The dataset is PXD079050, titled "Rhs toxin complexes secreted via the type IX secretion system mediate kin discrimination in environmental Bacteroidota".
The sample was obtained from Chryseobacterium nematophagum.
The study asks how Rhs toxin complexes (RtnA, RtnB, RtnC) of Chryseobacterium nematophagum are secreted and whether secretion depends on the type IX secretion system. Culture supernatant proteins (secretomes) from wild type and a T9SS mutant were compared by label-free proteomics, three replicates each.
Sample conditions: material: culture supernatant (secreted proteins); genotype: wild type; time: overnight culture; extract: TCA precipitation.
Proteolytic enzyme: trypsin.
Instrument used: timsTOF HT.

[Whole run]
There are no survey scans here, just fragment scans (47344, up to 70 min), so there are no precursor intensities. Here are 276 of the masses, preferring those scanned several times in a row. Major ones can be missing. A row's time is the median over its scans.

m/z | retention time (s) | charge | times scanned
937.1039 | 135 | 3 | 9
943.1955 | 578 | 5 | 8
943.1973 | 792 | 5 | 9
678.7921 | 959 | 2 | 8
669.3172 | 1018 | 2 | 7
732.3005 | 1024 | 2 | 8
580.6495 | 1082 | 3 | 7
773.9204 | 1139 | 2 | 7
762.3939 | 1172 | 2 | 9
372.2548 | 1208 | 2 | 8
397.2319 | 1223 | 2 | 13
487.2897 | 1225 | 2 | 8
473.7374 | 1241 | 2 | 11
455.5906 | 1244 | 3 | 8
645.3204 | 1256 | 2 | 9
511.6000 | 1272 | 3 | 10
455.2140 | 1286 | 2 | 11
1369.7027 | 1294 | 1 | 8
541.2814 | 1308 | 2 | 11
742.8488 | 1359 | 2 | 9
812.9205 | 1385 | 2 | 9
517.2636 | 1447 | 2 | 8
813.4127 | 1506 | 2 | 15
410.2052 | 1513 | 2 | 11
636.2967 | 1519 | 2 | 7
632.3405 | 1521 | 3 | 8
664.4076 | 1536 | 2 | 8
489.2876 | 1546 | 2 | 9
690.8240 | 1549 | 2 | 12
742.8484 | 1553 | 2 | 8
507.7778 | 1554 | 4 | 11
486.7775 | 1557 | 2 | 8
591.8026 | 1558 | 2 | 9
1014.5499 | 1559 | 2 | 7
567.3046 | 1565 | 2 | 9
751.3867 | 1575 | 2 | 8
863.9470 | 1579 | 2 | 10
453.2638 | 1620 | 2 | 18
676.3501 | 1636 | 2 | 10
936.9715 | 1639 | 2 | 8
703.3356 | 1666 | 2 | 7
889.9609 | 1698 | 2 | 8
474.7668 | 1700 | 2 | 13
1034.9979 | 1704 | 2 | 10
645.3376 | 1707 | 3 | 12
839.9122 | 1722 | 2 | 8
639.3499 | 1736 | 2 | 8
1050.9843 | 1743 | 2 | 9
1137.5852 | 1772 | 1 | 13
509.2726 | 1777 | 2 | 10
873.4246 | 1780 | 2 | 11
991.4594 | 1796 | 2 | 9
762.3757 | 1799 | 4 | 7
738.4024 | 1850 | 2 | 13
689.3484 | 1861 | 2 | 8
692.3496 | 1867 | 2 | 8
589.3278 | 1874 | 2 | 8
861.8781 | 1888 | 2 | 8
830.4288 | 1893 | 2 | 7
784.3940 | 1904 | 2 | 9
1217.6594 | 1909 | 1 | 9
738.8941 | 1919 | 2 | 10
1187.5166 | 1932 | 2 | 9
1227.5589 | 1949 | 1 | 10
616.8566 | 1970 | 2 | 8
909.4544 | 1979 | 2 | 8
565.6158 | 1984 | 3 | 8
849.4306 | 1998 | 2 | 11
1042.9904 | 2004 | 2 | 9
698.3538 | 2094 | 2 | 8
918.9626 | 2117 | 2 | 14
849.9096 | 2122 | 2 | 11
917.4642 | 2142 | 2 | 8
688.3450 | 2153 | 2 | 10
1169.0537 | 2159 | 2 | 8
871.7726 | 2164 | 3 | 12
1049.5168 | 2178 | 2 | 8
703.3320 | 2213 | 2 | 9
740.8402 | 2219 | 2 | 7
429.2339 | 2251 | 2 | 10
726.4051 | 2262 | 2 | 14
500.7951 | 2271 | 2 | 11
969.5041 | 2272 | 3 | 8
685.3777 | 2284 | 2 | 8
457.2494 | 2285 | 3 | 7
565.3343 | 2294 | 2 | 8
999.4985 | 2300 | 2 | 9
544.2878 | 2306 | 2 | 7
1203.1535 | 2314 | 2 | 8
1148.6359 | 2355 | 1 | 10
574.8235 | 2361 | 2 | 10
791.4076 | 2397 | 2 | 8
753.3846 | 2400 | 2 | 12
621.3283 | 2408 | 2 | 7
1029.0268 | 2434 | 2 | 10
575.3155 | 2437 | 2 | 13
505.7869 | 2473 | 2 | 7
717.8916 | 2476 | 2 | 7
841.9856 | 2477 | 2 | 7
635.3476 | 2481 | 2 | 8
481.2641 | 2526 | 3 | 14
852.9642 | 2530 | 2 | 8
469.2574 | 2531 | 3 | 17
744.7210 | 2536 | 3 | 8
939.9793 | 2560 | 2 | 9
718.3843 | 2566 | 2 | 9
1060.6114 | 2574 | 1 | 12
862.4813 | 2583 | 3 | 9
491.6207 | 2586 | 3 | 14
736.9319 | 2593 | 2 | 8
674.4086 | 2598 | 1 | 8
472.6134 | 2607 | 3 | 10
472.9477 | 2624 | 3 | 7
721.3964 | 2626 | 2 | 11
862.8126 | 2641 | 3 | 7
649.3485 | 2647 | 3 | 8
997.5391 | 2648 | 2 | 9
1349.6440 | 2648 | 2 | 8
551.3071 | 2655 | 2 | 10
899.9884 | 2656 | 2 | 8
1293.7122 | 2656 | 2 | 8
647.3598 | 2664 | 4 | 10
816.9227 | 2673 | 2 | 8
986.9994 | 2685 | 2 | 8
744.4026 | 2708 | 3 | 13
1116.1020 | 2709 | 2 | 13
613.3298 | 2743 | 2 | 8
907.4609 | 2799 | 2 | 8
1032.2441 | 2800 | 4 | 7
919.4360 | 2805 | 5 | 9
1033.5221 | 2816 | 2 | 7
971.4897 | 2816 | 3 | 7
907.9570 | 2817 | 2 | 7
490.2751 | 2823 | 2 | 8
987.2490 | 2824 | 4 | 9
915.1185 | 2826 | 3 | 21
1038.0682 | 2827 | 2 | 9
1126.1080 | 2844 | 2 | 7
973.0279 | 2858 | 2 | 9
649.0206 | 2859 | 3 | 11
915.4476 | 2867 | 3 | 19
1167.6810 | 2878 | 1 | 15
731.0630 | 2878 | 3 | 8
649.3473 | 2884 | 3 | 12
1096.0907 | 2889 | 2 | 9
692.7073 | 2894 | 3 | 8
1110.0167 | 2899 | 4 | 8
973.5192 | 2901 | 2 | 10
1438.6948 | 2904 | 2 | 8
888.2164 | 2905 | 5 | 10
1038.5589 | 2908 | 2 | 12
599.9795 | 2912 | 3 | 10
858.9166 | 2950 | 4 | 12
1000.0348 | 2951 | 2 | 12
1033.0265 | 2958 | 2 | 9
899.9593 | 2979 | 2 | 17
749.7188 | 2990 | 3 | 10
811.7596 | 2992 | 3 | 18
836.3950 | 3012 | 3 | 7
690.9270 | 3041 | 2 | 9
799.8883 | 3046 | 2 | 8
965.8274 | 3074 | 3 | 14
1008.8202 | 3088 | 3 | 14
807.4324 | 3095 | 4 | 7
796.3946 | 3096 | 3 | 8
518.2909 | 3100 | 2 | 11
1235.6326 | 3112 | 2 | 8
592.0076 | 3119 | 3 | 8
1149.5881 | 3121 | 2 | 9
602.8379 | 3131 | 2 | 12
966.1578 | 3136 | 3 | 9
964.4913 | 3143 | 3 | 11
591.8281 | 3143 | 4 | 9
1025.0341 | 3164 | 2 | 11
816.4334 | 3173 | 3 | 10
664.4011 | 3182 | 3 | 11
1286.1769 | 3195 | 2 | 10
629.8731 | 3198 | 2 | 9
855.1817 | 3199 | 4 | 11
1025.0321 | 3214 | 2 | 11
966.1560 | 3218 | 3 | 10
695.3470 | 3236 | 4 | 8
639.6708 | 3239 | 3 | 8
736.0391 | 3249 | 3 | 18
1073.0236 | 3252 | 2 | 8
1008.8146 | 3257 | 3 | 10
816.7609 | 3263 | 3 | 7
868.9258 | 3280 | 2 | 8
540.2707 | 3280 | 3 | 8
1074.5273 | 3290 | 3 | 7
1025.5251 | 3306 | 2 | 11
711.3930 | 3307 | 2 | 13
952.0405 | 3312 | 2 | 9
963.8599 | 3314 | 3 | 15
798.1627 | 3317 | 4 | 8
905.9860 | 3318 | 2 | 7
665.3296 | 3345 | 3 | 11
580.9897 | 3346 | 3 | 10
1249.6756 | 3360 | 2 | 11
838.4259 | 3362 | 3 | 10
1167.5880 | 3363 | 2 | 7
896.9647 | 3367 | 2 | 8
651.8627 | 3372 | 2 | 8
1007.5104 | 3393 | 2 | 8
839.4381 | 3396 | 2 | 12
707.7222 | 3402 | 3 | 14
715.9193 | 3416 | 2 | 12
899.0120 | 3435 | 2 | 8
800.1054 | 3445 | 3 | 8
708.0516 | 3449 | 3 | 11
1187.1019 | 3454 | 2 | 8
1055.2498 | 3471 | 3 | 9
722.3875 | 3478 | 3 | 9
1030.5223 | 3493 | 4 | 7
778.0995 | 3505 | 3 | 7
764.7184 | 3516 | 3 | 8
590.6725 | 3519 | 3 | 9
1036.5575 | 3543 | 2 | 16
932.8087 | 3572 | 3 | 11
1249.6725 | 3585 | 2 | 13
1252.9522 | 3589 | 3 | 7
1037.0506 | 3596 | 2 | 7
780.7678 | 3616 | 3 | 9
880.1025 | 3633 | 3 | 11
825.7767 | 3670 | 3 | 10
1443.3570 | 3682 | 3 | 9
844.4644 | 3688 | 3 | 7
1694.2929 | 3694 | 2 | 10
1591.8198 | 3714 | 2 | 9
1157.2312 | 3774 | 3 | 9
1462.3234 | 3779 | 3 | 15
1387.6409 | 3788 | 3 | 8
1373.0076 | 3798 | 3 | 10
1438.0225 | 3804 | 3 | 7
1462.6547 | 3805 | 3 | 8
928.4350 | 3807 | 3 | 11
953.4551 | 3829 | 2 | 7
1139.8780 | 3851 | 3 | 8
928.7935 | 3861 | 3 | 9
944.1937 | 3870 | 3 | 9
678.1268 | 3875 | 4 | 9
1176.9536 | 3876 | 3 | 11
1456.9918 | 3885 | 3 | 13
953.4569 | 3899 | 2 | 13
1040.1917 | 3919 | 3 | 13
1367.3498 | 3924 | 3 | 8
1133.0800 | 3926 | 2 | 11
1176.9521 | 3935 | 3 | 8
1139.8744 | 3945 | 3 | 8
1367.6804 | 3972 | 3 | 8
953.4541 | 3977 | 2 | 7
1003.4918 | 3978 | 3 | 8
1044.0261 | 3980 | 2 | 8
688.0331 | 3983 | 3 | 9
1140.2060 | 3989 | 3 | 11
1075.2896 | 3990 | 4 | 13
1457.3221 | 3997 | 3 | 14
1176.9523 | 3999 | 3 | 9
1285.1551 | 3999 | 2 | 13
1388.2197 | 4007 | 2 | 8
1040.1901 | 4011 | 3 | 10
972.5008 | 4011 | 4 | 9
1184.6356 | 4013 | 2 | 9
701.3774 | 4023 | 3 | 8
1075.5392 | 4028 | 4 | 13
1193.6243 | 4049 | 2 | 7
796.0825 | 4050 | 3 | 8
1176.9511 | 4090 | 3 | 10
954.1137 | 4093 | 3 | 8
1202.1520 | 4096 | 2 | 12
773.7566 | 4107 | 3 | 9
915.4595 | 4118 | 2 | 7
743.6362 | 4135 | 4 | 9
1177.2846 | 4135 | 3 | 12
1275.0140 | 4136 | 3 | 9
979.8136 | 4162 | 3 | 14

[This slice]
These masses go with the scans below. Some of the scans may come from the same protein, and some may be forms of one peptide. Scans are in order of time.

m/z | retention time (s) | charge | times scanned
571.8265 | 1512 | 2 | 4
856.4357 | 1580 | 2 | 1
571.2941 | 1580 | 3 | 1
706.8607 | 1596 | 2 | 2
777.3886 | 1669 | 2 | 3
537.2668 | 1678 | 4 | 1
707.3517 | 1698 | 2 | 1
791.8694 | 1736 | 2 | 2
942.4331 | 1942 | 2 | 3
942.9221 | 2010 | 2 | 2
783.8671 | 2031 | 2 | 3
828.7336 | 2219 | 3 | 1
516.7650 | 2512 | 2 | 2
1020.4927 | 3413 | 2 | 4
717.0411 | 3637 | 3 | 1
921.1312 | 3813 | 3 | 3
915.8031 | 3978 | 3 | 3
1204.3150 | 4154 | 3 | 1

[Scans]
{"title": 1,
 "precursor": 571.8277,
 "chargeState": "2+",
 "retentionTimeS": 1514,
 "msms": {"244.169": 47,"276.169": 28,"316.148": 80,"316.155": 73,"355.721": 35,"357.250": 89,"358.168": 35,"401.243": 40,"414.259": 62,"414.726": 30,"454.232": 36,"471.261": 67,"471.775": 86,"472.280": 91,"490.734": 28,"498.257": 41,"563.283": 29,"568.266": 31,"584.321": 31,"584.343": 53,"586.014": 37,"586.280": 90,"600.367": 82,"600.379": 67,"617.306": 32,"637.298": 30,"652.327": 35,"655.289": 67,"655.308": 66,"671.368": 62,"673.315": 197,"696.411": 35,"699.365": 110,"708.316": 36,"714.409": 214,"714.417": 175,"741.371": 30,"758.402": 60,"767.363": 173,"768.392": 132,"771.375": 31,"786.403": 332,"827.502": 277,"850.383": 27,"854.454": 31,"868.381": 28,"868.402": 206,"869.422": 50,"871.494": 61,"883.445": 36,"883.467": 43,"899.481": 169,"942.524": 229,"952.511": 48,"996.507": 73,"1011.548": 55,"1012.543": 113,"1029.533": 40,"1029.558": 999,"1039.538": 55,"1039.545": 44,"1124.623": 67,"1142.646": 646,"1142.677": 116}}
Peptide call: ISDINKDLPK
Assignment confidence: 0.99
Alternative assignments: nothing close
Protein: M48 family peptidase (D1632_01160, A0A3M7LD31)
Annotation: 244.169 y2, 316.148 b3, 357.250 y3, 414.259 y7++, 471.261 int(DINK), 471.775 y8++, 472.280 y4, 600.367 y5, 671.368 b6, 696.411 y6-H2O, 714.417 y6, 758.402 a7, 768.392 b7-H2O, 786.403 b7, 827.502 y7, 871.494 a8, 899.481 b8, 942.524 y8, 1011.548 y9-H2O, 1012.543 y9-NH3, 1029.558 y9, 1142.646 precursor

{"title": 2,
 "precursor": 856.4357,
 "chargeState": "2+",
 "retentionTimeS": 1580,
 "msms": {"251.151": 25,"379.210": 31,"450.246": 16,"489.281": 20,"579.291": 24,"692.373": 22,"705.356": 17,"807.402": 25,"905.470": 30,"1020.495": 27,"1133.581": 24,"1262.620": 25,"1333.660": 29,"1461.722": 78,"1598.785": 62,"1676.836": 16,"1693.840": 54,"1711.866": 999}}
Peptide call: LHQAELDSITDEGKR
Assignment confidence: 0.99
Alternative assignments: nothing close
Protein: Carbonic anhydrase (D1631_01990, A0A3M7LFR2)
Annotation: 251.151 b2, 379.210 b3, 450.246 b4, 489.281 y4, 579.291 b5, 692.373 b6, 705.356 y6, 807.402 b7, 905.470 y8, 1020.495 y9, 1133.581 y10, 1262.620 y11, 1333.660 y12, 1461.722 y13, 1598.785 y14, 1711.866 precursor

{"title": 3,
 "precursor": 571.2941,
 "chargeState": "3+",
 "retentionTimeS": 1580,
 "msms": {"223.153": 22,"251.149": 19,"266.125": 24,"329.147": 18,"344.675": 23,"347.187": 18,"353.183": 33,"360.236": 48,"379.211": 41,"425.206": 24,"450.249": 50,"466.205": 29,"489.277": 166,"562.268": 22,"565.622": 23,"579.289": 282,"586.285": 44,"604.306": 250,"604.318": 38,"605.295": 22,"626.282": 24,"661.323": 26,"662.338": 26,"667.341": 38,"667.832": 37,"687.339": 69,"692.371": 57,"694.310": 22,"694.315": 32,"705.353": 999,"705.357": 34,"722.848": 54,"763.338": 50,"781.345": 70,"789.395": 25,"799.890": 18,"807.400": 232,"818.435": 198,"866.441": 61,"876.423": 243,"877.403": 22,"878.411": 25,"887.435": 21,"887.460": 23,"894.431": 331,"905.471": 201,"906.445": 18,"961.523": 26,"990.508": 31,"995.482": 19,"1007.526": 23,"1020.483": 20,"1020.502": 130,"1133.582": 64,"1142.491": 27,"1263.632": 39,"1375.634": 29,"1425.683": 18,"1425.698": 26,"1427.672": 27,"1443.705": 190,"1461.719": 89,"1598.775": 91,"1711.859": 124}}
The same neutral mass as scan 2, in a different charge state and at about the same time. Shared peaks include that scan's b7, y4, y6, y8, y9, y10, y13 and y14.
Peptide call: LHQAELDSITDEGKR
Assignment confidence: 0.99
Alternative assignments: nothing close
Protein: Carbonic anhydrase (D1631_01990, A0A3M7LFR2)
Annotation: 223.153 a2, 251.149 b2, 266.125 int(HQ), 329.147 int(QAE), 353.183 y6++, 360.236 y3, 379.211 b3, 450.249 b4, 466.205 int(HQAE), 489.277 y4, 562.268 b5-NH3, 565.622 precursor-NH3+++, 579.289 b5, 604.306 y5, 667.341 y12++, 687.339 y6-H2O, 692.371 b6, 705.353 y6, 722.848 y13-NH3++, 789.395 b7-H2O, 799.890 y14++, 807.400 b7, 818.435 y7, 866.441 a8, 876.423 b8-H2O, 877.403 b8-NH3, 887.460 y8-H2O, 894.431 b8, 905.471 y8, 1007.526 b9, 1020.502 y9, 1133.582 y10, 1443.705 y13-H2O, 1461.719 y13, 1598.775 y14, 1711.859 precursor

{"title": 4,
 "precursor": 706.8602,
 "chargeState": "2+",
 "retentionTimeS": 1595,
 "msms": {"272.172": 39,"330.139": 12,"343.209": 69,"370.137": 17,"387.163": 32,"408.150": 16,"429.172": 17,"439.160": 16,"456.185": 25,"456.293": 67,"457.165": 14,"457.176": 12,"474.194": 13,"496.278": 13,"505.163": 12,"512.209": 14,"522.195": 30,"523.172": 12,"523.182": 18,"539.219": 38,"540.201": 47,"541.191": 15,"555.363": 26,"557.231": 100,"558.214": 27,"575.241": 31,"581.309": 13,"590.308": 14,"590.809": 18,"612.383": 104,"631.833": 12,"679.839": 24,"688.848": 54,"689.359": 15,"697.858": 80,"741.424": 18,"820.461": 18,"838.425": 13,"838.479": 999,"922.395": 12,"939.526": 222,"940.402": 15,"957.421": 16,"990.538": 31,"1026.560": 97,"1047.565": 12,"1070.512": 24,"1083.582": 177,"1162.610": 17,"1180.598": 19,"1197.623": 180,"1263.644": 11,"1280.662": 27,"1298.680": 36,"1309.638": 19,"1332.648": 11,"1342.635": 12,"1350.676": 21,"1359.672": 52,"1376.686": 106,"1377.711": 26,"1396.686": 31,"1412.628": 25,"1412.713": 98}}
Peptide call: NTNGSTPEGVIAPR
Assignment confidence: 0.99
Alternative assignments: nothing close
Protein: Fibrobacter succinogenes major paralogous domain-containing protein (D1632_06880, A0A3M7LBJ6)
Annotation: 272.172 y2, 330.139 b3, 343.209 y3, 370.137 b4-NH3, 387.163 b4, 456.185 b5-H2O, 456.293 y4, 457.165 b5-NH3, 474.194 b5, 496.278 int(PEGVI), 555.363 y5, 557.231 b6-H2O, 558.214 b6-NH3, 575.241 b6, 590.308 y12-H2O++, 590.809 y12-H2O++ 13C, 612.383 y6, 697.858 precursor-H2O++, 741.424 y7, 820.461 y8-H2O, 838.479 y8, 939.526 y9, 940.402 b10-NH3, 957.421 b10, 1026.560 y10, 1070.512 b11, 1083.582 y11, 1180.598 y12-NH3, 1197.623 y12, 1280.662 y13-H2O, 1298.680 y13, 1412.713 precursor

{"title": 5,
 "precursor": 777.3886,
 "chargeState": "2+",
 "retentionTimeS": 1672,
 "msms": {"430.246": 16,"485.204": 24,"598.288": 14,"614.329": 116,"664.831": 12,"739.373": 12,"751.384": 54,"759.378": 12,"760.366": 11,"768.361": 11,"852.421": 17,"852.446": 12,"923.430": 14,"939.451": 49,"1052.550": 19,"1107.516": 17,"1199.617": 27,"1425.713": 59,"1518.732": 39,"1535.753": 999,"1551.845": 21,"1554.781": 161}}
Peptide call: QPEFLSTHPSPGTR
Assignment confidence: 0.99
Alternative assignments: nothing close
Protein: M48 family peptidase (D1632_01160, A0A3M7LD31)
Annotation: 430.246 y4, 485.204 b4-NH3, 598.288 b5-NH3, 614.329 y6, 664.831 y12++, 751.384 y7, 852.421 y8, 923.430 b8-NH3, 939.451 y9, 1052.550 y10, 1107.516 b10-NH3, 1199.617 y11, 1425.713 y13

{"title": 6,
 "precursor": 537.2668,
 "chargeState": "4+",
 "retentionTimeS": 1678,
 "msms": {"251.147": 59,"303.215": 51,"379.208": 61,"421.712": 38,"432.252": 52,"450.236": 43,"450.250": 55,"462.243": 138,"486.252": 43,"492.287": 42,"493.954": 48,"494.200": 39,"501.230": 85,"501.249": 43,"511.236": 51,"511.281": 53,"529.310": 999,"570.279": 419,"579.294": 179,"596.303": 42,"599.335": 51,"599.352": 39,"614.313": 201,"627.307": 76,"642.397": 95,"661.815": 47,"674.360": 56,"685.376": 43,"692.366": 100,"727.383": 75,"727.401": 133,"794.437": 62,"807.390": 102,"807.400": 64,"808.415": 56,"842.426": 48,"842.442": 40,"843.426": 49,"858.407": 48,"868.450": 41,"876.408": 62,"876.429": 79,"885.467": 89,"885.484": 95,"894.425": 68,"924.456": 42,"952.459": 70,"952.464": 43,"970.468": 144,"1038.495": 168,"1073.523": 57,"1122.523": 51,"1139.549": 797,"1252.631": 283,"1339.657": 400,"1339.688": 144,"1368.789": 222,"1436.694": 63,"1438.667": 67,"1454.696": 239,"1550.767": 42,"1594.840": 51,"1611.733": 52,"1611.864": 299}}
Compared with scan 3, this peptide measures about 434.18 Da heavier. The peaks in common include scan 3's b2, b3, b4, b5, b6, b7 and b8. Shifted by that mass, divided by the ion's charge: scan 3's y5 to 1038.495 (y8 here), y6 to 1139.549 (y9 here), y6++ to 570.279 (y9++ here), y7 to 1252.631 (y10 here), y8 to 1339.657 (y11 here).
Peptide call: LHQAELDSITDEGKRYDR
Assignment confidence: 0.99
Alternative assignments: nothing close
Protein: Carbonic anhydrase (D1631_01990, A0A3M7LFR2)
Annotation: 251.147 b2, 379.208 b3, 450.250 b4, 462.243 y7++, 511.236 y8-NH3++, 570.279 y9++, 579.294 b5, 661.815 y11-NH3++, 674.360 b6-H2O, 692.366 b6, 794.437 y6, 807.400 b7, 876.429 b8-H2O, 894.425 b8, 1038.495 y8, 1122.523 y9-NH3, 1139.549 y9, 1252.631 y10, 1339.657 y11, 1436.694 y12-H2O, 1454.696 y12, 1550.767 y13-NH3

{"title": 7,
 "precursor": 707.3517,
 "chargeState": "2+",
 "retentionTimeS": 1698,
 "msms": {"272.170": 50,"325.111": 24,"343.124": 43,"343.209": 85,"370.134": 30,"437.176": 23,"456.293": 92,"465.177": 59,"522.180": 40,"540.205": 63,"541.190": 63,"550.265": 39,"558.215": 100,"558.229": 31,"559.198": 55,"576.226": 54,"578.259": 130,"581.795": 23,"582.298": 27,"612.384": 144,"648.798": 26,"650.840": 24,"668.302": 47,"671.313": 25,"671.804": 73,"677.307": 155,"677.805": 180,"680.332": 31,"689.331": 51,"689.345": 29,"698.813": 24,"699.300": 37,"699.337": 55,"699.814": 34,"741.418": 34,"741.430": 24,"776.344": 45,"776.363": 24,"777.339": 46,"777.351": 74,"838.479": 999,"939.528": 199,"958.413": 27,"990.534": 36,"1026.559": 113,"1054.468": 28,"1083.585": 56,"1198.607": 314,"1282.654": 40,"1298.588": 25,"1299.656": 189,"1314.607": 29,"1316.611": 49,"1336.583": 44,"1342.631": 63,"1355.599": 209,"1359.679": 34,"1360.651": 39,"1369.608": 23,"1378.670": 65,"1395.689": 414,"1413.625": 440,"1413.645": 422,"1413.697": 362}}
Compared with scan 4, this peptide measures about 0.98 Da heavier. Recurring here: that scan's y3, y4, y6, y7, y8, y9, y10 and y11. Moved by the same mass: that scan's b6 to 576.226, b10 to 958.413, y12 to 1198.607, y13 to 1299.656.
Peptide call: NTN(deam)GSTPEGVIAPR
Assignment confidence: 0.99
Alternative assignments: nothing close
Protein: Fibrobacter succinogenes major paralogous domain-containing protein (D1632_06880, A0A3M7LBJ6)
Annotation: 272.170 y2, 343.209 y3, 370.134 b4-H2O, 456.293 y4, 558.215 b6-H2O, 559.198 b6-NH3, 576.226 b6, 612.384 y6, 741.430 y7, 838.479 y8, 939.528 y9, 958.413 b10, 1026.559 y10, 1054.468 b11-NH3, 1083.585 y11, 1198.607 y12, 1299.656 y13, 1413.697 precursor

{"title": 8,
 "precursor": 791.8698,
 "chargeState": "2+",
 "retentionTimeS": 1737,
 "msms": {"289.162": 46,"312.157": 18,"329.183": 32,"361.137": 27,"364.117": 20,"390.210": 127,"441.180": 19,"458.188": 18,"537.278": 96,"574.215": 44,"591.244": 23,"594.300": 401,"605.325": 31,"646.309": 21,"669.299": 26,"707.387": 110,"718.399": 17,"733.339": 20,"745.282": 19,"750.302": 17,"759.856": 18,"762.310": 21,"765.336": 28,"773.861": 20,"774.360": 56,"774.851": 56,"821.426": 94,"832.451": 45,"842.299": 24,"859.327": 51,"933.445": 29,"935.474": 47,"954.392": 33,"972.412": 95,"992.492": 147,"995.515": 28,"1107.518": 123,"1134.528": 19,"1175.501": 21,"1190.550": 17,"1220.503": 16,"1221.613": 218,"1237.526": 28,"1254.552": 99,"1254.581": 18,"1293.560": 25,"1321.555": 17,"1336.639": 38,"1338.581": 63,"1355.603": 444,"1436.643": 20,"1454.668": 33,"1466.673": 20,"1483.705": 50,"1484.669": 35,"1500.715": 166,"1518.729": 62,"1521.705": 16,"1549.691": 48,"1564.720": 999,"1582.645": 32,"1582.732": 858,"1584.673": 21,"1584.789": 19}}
Peptide call: QVTM(ox)DGNNLGFTGGR
Assignment confidence: 0.99
Alternative assignments: nothing close
Protein: Fibrobacter succinogenes major paralogous domain-containing protein (D1632_06880, A0A3M7LBJ6)
Annotation: 289.162 y3, 312.157 b3-NH3, 329.183 b3, 364.117 int(TM(ox)D), 390.210 y4, 537.278 y5, 574.215 b5-NH3, 591.244 b5, 594.300 y6, 669.299 y13-H2O++, 707.387 y7, 745.282 b7-NH3, 762.310 b7, 821.426 y8, 859.327 b8-NH3, 935.474 y9, 972.412 b9-NH3, 992.492 y10, 1107.518 y11, 1190.550 y12-CH4SO, 1237.526 y12-NH3, 1254.552 y12, 1338.581 y13-NH3, 1355.603 y13, 1454.668 y14, 1582.732 precursor

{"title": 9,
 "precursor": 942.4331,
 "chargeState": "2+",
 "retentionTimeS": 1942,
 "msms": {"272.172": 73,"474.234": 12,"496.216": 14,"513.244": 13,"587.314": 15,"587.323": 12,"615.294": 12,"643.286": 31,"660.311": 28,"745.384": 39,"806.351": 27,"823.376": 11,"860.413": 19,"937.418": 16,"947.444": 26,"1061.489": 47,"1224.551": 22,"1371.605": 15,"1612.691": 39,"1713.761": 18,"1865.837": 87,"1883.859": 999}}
Peptide call: LGGGNNFYNSDGTLSDPR
Assignment confidence: 0.99
Alternative assignments: nothing close
Protein: Fibrobacter succinogenes major paralogous domain-containing protein (D1632_06880, A0A3M7LBJ6)
Annotation: 272.172 y2, 474.234 y4, 496.216 b6-NH3, 513.244 b6, 587.314 y5, 643.286 b7-NH3, 660.311 b7, 745.384 y7, 806.351 b8-NH3, 823.376 b8, 860.413 y8, 937.418 b9, 947.444 y9, 1061.489 y10, 1224.551 y11, 1612.691 b16, 1713.761 y16, 1883.859 precursor

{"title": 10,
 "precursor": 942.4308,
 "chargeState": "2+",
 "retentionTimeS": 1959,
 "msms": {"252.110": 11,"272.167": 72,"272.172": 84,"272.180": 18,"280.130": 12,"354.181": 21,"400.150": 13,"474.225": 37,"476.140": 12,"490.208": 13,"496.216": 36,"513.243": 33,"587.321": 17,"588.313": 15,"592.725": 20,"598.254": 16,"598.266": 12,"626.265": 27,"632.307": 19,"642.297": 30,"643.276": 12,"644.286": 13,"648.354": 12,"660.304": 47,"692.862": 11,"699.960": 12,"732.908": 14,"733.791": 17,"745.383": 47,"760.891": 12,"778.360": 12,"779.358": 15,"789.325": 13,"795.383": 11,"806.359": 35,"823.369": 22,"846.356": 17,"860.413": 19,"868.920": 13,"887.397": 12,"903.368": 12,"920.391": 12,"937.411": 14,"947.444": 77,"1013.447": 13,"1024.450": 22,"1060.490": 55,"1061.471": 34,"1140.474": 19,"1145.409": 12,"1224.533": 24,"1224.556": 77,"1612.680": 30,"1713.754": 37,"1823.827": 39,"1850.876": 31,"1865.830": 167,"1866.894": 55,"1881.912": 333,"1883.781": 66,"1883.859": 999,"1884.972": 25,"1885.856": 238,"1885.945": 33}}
The same precursor as scan 9 and at about the same time. Shared peaks include that scan's y4, y5, y7, y8, y9, y10, y11 and y16.
Peptide call: LGGGNNFYNSDGTLSDPR
Assignment confidence: 0.99
Alternative assignments: nothing close
Protein: Fibrobacter succinogenes major paralogous domain-containing protein (D1632_06880, A0A3M7LBJ6)
Annotation: 272.172 y2, 474.225 y4, 496.216 b6-NH3, 513.243 b6, 587.321 y5, 642.297 b7-H2O, 643.276 b7-NH3, 660.304 b7, 745.383 y7, 795.383 a8, 806.359 b8-NH3, 823.369 b8, 860.413 y8, 920.391 b9-NH3, 937.411 b9, 947.444 y9, 1024.450 b10, 1061.471 y10, 1224.556 y11, 1612.680 b16, 1713.754 y16, 1883.859 precursor

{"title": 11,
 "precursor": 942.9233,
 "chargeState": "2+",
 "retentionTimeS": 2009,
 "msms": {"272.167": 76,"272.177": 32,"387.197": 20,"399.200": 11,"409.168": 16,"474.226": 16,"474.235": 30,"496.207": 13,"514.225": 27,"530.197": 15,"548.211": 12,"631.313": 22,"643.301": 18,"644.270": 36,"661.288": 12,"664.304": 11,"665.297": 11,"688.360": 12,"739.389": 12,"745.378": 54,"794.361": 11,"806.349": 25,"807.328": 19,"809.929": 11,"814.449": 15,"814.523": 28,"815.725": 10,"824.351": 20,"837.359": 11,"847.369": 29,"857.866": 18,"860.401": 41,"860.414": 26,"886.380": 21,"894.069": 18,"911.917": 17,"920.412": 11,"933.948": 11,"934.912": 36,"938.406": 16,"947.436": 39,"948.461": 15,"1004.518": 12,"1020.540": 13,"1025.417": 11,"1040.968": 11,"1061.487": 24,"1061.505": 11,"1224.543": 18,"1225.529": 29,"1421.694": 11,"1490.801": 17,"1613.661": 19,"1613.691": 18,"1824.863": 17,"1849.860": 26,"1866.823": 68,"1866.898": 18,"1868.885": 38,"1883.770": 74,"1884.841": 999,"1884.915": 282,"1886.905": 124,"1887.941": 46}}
Peptide call: LGGGNN(deam)FYNSN(deam)GTLSDPR
Assignment confidence: 0.75
Alternative assignments: LGGGN(deam)NFYNSN(deam)GTLSDPR (0.20)
Same sequence; the site is what is uncertain.
Protein: a variant or close relative of Fibrobacter succinogenes major paralogous domain-containing protein (D1632_06880, A0A3M7LBJ6)
Annotation for the leading candidate: 272.167 y2, 387.197 y3, 399.200 b5, 474.226 y9++, 474.235 y4, 496.207 b6-H2O, 514.225 b6, 644.270 b7-NH3, 661.288 b7, 688.360 y6, 745.378 y7, 806.349 b8-H2O, 807.328 b8-NH3, 824.351 b8, 857.866 y16++, 860.414 y8, 886.380 y17++, 938.406 b9, 947.436 y9, 1025.417 b10, 1061.487 y10, 1224.543 y11, 1613.661 b16, 1884.841 precursor

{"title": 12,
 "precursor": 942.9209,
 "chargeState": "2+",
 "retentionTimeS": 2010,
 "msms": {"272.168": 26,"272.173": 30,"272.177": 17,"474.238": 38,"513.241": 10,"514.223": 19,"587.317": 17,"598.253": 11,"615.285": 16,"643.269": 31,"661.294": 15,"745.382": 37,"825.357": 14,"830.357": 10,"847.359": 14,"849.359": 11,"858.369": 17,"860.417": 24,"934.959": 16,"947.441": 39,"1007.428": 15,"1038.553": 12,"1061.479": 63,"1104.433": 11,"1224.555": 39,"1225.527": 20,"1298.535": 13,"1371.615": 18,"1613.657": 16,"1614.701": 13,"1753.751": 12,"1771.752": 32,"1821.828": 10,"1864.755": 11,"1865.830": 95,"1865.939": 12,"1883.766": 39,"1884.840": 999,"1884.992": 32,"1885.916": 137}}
Peptide call: LGGGNN(deam)FYNSN(deam)GTLSDPR
Assignment confidence: 0.50
Alternative assignments: LGGGN(deam)NFYNSN(deam)GTLSDPR (0.45)
Same sequence; the site is what is uncertain.
Protein: a variant or close relative of Fibrobacter succinogenes major paralogous domain-containing protein (D1632_06880, A0A3M7LBJ6)
Annotation for the leading candidate: 272.173 y2, 474.238 y4, 514.223 b6, 587.317 y5, 661.294 b7, 745.382 y7, 849.359 y16-NH3++, 860.417 y8, 947.441 y9, 1007.428 b10-H2O, 1061.479 y10, 1224.555 y11, 1298.535 b13, 1371.615 y12, 1613.657 b16, 1753.751 y17-H2O, 1771.752 y17, 1884.840 precursor

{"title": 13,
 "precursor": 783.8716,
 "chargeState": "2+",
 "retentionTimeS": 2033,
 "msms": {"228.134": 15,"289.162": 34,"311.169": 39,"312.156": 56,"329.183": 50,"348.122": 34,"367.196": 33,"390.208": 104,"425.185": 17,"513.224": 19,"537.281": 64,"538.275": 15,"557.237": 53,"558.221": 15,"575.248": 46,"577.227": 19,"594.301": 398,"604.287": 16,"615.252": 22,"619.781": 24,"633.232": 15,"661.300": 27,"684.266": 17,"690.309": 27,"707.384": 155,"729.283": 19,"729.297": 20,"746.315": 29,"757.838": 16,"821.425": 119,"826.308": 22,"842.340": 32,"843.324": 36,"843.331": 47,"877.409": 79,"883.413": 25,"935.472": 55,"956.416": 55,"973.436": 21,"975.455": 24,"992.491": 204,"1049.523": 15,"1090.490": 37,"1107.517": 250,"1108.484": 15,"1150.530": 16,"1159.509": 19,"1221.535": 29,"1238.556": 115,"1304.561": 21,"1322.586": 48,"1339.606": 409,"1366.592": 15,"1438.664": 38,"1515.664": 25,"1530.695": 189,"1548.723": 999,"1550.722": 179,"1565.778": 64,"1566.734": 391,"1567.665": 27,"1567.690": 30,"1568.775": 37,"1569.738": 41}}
Compared with scan 8, the neutral mass is about 16.00 Da lighter. Recurring here: scan 8's y4, y5, y6, y7, y8, y9, y10 and y11. Moved by the same mass: that scan's b5 to 575.248, b7 to 746.315, y12 to 1238.556, y13 to 1339.606, y14 to 1438.664.
Peptide call: QVTMDGNNLGFTGGR
Assignment confidence: 0.99
Alternative assignments: nothing close
Protein: Fibrobacter succinogenes major paralogous domain-containing protein (D1632_06880, A0A3M7LBJ6)
Annotation: 228.134 b2, 289.162 y3, 311.169 b3-H2O, 312.156 b3-NH3, 329.183 b3, 348.122 int(TMD), 390.208 y4, 537.281 y5, 557.237 b5-H2O, 558.221 b5-NH3, 575.248 b5, 594.301 y6, 615.252 b6-NH3, 619.781 y12++, 661.300 y13-H2O++, 707.384 y7, 729.283 b7-NH3, 746.315 b7, 821.425 y8, 842.340 b8-H2O, 843.331 b8-NH3, 935.472 y9, 956.416 b9-NH3, 973.436 b9, 975.455 y10-NH3, 992.491 y10, 1090.490 y11-NH3, 1107.517 y11, 1159.509 b11-H2O, 1221.535 y12-NH3, 1238.556 y12, 1322.586 y13-NH3, 1339.606 y13, 1438.664 y14, 1566.734 precursor

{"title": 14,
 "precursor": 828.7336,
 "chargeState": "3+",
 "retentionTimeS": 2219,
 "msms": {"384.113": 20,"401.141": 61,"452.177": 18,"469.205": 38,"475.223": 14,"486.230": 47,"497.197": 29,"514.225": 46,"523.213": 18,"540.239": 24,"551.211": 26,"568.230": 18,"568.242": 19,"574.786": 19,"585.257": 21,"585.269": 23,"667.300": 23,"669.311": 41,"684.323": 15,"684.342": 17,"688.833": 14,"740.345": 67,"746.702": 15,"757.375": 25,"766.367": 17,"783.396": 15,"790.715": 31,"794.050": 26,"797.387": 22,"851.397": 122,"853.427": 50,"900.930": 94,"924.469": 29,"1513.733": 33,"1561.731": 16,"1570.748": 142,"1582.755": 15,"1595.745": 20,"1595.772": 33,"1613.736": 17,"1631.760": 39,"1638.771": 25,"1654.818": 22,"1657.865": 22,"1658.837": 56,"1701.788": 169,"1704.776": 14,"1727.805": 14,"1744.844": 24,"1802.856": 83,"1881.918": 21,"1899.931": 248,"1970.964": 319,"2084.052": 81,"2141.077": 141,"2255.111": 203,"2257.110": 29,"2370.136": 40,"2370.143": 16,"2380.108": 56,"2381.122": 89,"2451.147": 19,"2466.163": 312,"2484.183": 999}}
Peptide call: NDNGLAVVMGHEVSHALAGHGNER
Assignment confidence: 0.99
Alternative assignments: nothing close
Protein: M48 family peptidase (D1632_01160, A0A3M7LD31)
Annotation: 384.113 b4-NH3, 401.141 b4, 475.223 y4, 486.230 a5, 497.197 b5-NH3, 514.225 b5, 568.242 b6-NH3, 574.786 y11++, 585.257 b6, 667.300 b7-NH3, 669.311 y6, 684.323 b7, 688.833 y13++, 740.345 y7, 757.375 y14++, 766.367 b8-NH3, 783.396 b8, 790.715 y23+++, 851.397 y16++, 853.427 y8, 900.930 y17++, 924.469 y9, 1513.733 y14, 1570.748 y15, 1613.736 b16-H2O, 1631.760 b16, 1701.788 y16, 1727.805 b17-NH3, 1744.844 b17, 1881.918 y18-H2O, 1899.931 y18, 1970.964 y19, 2084.052 y20, 2141.077 y21, 2255.111 y22, 2370.136 y23, 2484.183 precursor

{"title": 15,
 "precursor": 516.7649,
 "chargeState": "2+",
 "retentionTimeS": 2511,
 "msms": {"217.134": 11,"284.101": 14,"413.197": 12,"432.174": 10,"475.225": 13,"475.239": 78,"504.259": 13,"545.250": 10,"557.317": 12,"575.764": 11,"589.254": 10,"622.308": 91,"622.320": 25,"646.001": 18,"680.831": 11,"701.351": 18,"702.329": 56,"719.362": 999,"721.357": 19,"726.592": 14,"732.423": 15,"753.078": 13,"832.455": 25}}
Peptide call: EAIPFWNR
Assignment confidence: 0.99
Alternative assignments: nothing close
Protein: M48 family peptidase (D1632_01160, A0A3M7LD31)
Annotation: 475.239 y3, 545.250 int(PFWN), 622.308 y4, 702.329 y5-NH3, 719.362 y5, 832.455 y6

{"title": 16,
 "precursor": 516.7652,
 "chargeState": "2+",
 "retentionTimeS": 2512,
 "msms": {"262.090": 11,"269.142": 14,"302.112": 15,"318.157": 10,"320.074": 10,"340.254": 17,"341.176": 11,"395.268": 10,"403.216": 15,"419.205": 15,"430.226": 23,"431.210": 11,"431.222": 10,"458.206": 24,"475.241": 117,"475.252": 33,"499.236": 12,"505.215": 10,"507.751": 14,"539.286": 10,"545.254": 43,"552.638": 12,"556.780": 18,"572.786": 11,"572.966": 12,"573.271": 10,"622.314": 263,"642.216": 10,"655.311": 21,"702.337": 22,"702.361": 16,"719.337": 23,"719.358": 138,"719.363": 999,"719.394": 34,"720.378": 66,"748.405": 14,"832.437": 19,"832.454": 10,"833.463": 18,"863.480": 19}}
The same precursor as scan 15 and at about the same time. The peaks in common include scan 15's y3, y4, y5 and y6.
Peptide call: EAIPFWNR
Assignment confidence: 0.98
Alternative assignments: nothing close
Protein: M48 family peptidase (D1632_01160, A0A3M7LD31)
Annotation: 431.210 int(PFW), 458.206 y3-NH3, 475.241 y3, 507.751 precursor-H2O++, 545.254 int(PFWN), 622.314 y4, 702.337 y5-NH3, 719.363 y5, 832.454 y6

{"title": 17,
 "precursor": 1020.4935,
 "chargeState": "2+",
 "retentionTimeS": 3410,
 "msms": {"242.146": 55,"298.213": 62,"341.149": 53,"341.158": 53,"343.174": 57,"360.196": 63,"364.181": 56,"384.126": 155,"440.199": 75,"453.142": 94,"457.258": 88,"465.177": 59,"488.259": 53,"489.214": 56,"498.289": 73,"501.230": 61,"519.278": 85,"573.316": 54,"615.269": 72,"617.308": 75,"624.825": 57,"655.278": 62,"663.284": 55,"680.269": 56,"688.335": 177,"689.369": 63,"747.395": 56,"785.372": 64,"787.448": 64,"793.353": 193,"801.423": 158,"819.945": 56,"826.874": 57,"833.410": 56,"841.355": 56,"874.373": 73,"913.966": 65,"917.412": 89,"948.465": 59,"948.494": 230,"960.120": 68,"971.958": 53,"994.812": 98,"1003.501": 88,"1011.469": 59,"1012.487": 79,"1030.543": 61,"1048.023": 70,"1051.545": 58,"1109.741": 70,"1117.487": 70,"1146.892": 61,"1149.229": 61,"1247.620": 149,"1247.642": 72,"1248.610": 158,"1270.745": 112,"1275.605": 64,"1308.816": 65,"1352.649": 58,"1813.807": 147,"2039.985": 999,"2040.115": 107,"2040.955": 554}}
Peptide call: LLYEC(cam)NPMAFLAEQAGGR
Assignment confidence: 0.99
Alternative assignments: nothing close
Protein: Fructose-1,6-bisphosphatase class 1 (fbp, A0A3M7TEX9)
Annotation: 343.174 y4-NH3, 360.196 y4, 453.142 int(YEC(cam)), 488.259 y5, 519.278 b4, 617.308 y6, 688.335 y7, 793.353 b6, 801.423 y8, 948.494 y9, 1011.469 precursor-H2O++, 1247.620 y12, 1352.649 b11, 1813.807 y16, 2039.985 precursor

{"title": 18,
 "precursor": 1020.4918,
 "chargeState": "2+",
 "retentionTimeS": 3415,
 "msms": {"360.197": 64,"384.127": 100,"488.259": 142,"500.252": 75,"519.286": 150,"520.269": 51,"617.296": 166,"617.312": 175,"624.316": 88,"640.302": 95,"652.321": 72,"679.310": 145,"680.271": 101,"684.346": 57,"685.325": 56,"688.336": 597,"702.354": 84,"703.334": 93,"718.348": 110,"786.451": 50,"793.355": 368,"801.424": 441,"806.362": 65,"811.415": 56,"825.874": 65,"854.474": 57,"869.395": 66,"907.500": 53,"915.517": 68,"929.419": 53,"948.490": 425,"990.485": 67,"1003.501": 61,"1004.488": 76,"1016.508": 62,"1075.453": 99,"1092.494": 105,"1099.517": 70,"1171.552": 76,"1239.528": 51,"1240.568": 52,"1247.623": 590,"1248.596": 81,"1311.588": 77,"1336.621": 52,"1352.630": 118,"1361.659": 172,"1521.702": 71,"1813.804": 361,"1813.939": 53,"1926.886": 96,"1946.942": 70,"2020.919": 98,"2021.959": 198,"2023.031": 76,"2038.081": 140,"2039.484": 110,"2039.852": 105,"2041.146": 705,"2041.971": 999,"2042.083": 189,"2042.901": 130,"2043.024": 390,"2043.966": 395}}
The same precursor as scan 17 and at about the same time. Shared peaks include scan 17's y4, y5, y6, y7, y8, y9, y12 and y16.
Peptide call: LLYEC(cam)NPMAFLAEQAGGR
Assignment confidence: 0.99
Alternative assignments: nothing close
Protein: Fructose-1,6-bisphosphatase class 1 (fbp, A0A3M7TEX9)
Annotation: 360.197 y4, 488.259 y5, 519.286 b4, 617.296 y6, 624.316 y12++, 679.310 b5, 688.336 y7, 793.355 b6, 801.424 y8, 825.874 y15++, 948.490 y9, 1075.453 b9-NH3, 1092.494 b9, 1247.623 y12, 1352.630 b11, 1361.659 y13, 1521.702 y14, 1813.804 y16, 1926.886 y17

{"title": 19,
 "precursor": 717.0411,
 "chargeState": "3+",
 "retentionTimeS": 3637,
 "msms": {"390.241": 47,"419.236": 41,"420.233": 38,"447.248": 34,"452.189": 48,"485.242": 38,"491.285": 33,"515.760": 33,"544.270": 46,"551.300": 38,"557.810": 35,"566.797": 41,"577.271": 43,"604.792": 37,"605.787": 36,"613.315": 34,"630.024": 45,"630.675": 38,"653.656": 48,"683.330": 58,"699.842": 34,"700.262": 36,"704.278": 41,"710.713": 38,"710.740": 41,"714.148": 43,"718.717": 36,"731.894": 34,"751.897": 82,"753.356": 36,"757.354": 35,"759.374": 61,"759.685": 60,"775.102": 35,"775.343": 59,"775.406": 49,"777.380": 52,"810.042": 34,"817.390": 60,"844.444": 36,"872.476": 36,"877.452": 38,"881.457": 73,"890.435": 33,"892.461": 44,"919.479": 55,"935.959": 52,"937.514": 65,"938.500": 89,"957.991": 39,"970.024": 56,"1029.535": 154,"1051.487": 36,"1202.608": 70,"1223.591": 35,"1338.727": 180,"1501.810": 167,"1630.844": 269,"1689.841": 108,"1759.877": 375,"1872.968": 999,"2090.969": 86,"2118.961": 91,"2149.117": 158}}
Peptide call: YILEEYPIVHGWVFDLR
Assignment confidence: 0.90
Alternative assignments: nothing close
Protein: Carbonic anhydrase (D1631_01990, A0A3M7LFR2)
Annotation: 390.241 b3, 890.435 b7-H2O, 892.461 y7, 1029.535 y8, 1338.727 y11, 1501.810 y12, 1630.844 y13, 1759.877 y14, 1872.968 y15, 2149.117 precursor

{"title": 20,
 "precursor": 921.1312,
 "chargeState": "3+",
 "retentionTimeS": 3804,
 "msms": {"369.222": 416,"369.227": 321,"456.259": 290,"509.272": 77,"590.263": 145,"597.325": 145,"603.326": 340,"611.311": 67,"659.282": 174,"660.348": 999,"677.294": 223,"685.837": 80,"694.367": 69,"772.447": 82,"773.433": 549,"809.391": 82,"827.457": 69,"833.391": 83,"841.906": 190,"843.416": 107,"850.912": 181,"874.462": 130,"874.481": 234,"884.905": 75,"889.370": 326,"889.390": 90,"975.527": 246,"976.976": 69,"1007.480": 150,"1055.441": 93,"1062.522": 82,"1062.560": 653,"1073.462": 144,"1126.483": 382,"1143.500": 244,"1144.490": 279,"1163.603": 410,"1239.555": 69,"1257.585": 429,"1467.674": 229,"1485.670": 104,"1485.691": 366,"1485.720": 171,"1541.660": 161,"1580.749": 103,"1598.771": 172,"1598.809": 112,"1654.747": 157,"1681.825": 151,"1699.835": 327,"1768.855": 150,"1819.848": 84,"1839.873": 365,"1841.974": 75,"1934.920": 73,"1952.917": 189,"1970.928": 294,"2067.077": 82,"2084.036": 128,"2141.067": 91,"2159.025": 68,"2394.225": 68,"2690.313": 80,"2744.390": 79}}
Peptide call: IGM(ox)GTNSPDPSAILDLTSTTLGFSPPR
Assignment confidence: 0.99
Alternative assignments: nothing close
Protein: Fibrobacter succinogenes major paralogous domain-containing protein (D1632_06880, A0A3M7LBJ6)
Annotation: 369.222 y3, 456.259 y4, 590.263 b6, 597.325 int(PSAILD), 603.326 y5, 659.282 b7-H2O, 660.348 y6, 677.294 b7, 773.433 y7, 874.481 y8, 889.370 b9, 975.527 y9, 1055.441 b11-H2O, 1062.560 y10, 1073.462 b11, 1126.483 b12-H2O, 1144.490 b12, 1163.603 y11, 1239.555 b13-H2O, 1257.585 b13, 1467.674 b15-H2O, 1485.691 b15, 1580.749 b16-H2O, 1598.771 b16, 1681.825 b17-H2O, 1699.835 b17, 1768.855 b18-H2O, 1970.928 b20-H2O, 2067.077 y20-H2O, 2084.036 b21-H2O, 2141.067 b22-H2O, 2159.025 b22
Probably mixed in: LALSC(cam)TGEYTAYFGGTK (2+), giving 509.272 y5, 1007.480 y9, 1541.660 y14, 1654.747 y15

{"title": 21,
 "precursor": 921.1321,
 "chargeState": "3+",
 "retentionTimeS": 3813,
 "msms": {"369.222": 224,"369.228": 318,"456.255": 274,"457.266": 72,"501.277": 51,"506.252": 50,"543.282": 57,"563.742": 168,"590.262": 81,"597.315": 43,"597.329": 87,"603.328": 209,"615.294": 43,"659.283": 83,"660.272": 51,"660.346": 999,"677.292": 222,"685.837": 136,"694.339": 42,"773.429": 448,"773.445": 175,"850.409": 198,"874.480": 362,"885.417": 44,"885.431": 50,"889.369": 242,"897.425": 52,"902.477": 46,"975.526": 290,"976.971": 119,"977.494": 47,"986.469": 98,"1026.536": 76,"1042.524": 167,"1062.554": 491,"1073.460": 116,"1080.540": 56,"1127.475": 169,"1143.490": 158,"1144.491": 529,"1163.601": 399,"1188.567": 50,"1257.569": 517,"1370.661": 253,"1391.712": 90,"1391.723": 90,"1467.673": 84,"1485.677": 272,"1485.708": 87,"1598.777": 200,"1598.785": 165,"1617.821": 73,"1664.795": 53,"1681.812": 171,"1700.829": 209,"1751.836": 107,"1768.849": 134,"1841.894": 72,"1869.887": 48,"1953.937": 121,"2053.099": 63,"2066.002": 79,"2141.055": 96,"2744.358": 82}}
The same precursor as scan 20 and at about the same time. Recurring here: that scan's y4, y5, y6, y7, y8, y9, y10 and y11.
Peptide call: IGM(ox)GTNSPDPSAILDLTSTTLGFSPPR
Assignment confidence: 0.99
Alternative assignments: nothing close
Protein: Fibrobacter succinogenes major paralogous domain-containing protein (D1632_06880, A0A3M7LBJ6)
Annotation: 369.222 y3, 456.255 y4, 590.262 b6, 603.328 y5, 659.283 b7-H2O, 660.272 b7-NH3, 660.346 y6, 677.292 b7, 773.429 y7, 874.480 y8, 889.369 b9, 975.526 y9, 1062.554 y10, 1073.460 b11, 1127.475 b12-NH3, 1144.491 b12, 1163.601 y11, 1257.569 b13, 1370.661 b14, 1391.712 y13, 1467.673 b15-H2O, 1485.677 b15, 1598.777 b16, 1681.812 b17-H2O, 1768.849 b18-H2O, 1869.887 b19-H2O, 2141.055 b22-H2O

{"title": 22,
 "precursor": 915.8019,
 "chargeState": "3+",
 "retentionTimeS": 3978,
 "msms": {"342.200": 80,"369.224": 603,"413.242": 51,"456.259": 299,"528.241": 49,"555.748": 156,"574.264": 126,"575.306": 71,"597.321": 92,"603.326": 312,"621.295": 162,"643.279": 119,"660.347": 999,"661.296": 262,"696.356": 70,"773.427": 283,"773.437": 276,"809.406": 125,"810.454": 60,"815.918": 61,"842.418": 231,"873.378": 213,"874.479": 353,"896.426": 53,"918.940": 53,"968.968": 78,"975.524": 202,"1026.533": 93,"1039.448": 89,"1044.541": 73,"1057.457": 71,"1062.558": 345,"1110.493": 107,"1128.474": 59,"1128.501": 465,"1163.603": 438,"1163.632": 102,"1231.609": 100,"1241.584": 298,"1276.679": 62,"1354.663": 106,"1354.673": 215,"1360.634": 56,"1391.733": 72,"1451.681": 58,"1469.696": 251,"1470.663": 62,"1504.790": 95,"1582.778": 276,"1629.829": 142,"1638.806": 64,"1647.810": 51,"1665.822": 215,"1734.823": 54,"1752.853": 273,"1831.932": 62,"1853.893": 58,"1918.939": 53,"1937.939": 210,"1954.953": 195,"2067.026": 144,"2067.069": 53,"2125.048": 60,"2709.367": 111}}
Relative to scan 20, this peptide measures about 15.99 Da lighter. Shared peaks include scan 20's y4, y5, y6, y7, y8, y9, y10 and y11. Shifted by that mass: scan 20's b6 to 574.264, b7 to 661.296, b9 to 873.378, b11 to 1057.457, b12 to 1128.501.
Peptide call: IGMGTNSPDPSAILDLTSTTLGFSPPR
Assignment confidence: 0.99
Alternative assignments: nothing close
Protein: Fibrobacter succinogenes major paralogous domain-containing protein (D1632_06880, A0A3M7LBJ6)
Annotation: 342.200 int(ILD), 369.224 y3, 413.242 int(AILD), 456.259 y4, 574.264 b6, 597.321 int(PSAILD), 603.326 y5, 643.279 b7-H2O, 660.347 y6, 661.296 b7, 696.356 y13++, 773.427 y7, 873.378 b9, 874.479 y8, 975.524 y9, 1039.448 b11-H2O, 1044.541 y10-H2O, 1057.457 b11, 1062.558 y10, 1110.493 b12-H2O, 1128.501 b12, 1163.603 y11, 1241.584 b13, 1276.679 y12, 1354.663 b14, 1451.681 b15-H2O, 1469.696 b15, 1504.790 y14, 1582.778 b16, 1665.822 b17-H2O, 1752.853 b18-H2O, 1853.893 b19-H2O, 1954.953 b20-H2O, 2067.069 y20-H2O, 2125.048 b22-H2O

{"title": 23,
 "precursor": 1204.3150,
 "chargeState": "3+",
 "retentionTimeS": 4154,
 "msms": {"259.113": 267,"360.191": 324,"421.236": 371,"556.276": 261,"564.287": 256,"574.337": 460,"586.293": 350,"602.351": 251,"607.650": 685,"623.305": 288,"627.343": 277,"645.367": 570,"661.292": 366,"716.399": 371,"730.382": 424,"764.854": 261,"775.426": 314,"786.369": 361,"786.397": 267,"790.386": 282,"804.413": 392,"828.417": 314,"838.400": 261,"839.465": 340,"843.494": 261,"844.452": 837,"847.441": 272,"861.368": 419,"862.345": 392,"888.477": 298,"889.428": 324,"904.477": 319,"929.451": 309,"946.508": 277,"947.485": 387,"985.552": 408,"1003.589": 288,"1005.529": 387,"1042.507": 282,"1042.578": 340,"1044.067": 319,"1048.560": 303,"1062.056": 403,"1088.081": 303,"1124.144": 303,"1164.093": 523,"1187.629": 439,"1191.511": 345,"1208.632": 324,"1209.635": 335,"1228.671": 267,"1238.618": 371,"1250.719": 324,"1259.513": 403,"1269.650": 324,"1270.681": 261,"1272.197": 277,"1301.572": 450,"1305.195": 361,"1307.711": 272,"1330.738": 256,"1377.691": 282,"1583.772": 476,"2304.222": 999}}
Peptide call: LTGNTLFAAIALNTYGIAQQGAIVYVTEAATLANR selected as M+1
Assignment confidence: 0.20
Alternative assignments: LTGNTLFAAIALNTYGIAQQ(deam)GAIVYVTEAATLANR (0.10); LTGNTLFAAIALNTYGIAQ(deam)QGAIVYVTEAATLANR (0.10); LTGNTLFAAIALN(deam)TYGIAQQGAIVYVTEAATLANR (0.10); anything else (0.50)
Protein: Fibrobacter succinogenes major paralogous domain-containing protein (D1632_06880, A0A3M7LBJ6), if the peptide is right
Annotation for the leading candidate: 574.337 y5, 645.367 y6, 716.399 y7, 730.382 b7-NH3, 828.417 y8-NH3, 929.451 y9-NH3, 946.508 y9, 985.552 b10-NH3, 1208.632 y11, 1209.635 y11 13C, 1307.711 y12

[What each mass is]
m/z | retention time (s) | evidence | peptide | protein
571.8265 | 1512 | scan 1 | ISDINKDLPK | M48 family peptidase (A0A3M7LD31)
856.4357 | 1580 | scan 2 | LHQAELDSITDEGKR | Carbonic anhydrase (A0A3M7LFR2)
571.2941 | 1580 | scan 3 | LHQAELDSITDEGKR | Carbonic anhydrase (A0A3M7LFR2)
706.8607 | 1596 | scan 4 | NTNGSTPEGVIAPR | Fibrobacter succinogenes major paralogous domain-containing protein (A0A3M7LBJ6)
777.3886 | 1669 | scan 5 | QPEFLSTHPSPGTR | M48 family peptidase (A0A3M7LD31)
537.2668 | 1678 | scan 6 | LHQAELDSITDEGKRYDR | Carbonic anhydrase (A0A3M7LFR2)
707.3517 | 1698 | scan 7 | NTN(deam)GSTPEGVIAPR | Fibrobacter succinogenes major paralogous domain-containing protein (A0A3M7LBJ6)
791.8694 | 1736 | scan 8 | QVTM(ox)DGNNLGFTGGR | Fibrobacter succinogenes major paralogous domain-containing protein (A0A3M7LBJ6)
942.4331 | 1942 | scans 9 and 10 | LGGGNNFYNSDGTLSDPR | Fibrobacter succinogenes major paralogous domain-containing protein (A0A3M7LBJ6)
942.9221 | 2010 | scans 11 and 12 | LGGGNN(deam)FYNSN(deam)GTLSDPR (site uncertain) | a variant or close relative of Fibrobacter succinogenes major paralogous domain-containing protein (A0A3M7LBJ6)
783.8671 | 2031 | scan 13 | QVTMDGNNLGFTGGR | Fibrobacter succinogenes major paralogous domain-containing protein (A0A3M7LBJ6)
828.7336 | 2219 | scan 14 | NDNGLAVVMGHEVSHALAGHGNER | M48 family peptidase (A0A3M7LD31)
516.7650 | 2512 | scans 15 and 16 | EAIPFWNR | M48 family peptidase (A0A3M7LD31)
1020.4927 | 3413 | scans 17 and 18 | LLYEC(cam)NPMAFLAEQAGGR | fbp
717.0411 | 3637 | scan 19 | YILEEYPIVHGWVFDLR | Carbonic anhydrase (A0A3M7LFR2)
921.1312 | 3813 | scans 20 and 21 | IGM(ox)GTNSPDPSAILDLTSTTLGFSPPR | Fibrobacter succinogenes major paralogous domain-containing protein (A0A3M7LBJ6)
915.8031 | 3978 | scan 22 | IGMGTNSPDPSAILDLTSTTLGFSPPR | Fibrobacter succinogenes major paralogous domain-containing protein (A0A3M7LBJ6)
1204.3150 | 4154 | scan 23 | LTGNTLFAAIALNTYGIAQQGAIVYVTEAATLANR selected as M+1 (only a guess) | Fibrobacter succinogenes major paralogous domain-containing protein (A0A3M7LBJ6), if the peptide is right

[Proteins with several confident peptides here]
- Scans 1, 5, 14, 15 and 16: 4 peptides of M48 family peptidase (D1632_01160, A0A3M7LD31). These scans cover residues 126-149, 216-223 and 233-256 of its 268 residues.
- Scans 2, 3, 6 and 19: 3 peptides of Carbonic anhydrase (D1631_01990, A0A3M7LFR2). These scans cover residues 130-147 and 170-186 of its 222 residues.
- Scans 4, 7, 8, 9, 10, 11, 12, 13, 20, 21 and 22: 5 peptides of Fibrobacter succinogenes major paralogous domain-containing protein (D1632_06880, A0A3M7LBJ6) or of its close relatives. Scan 23 may belong here too.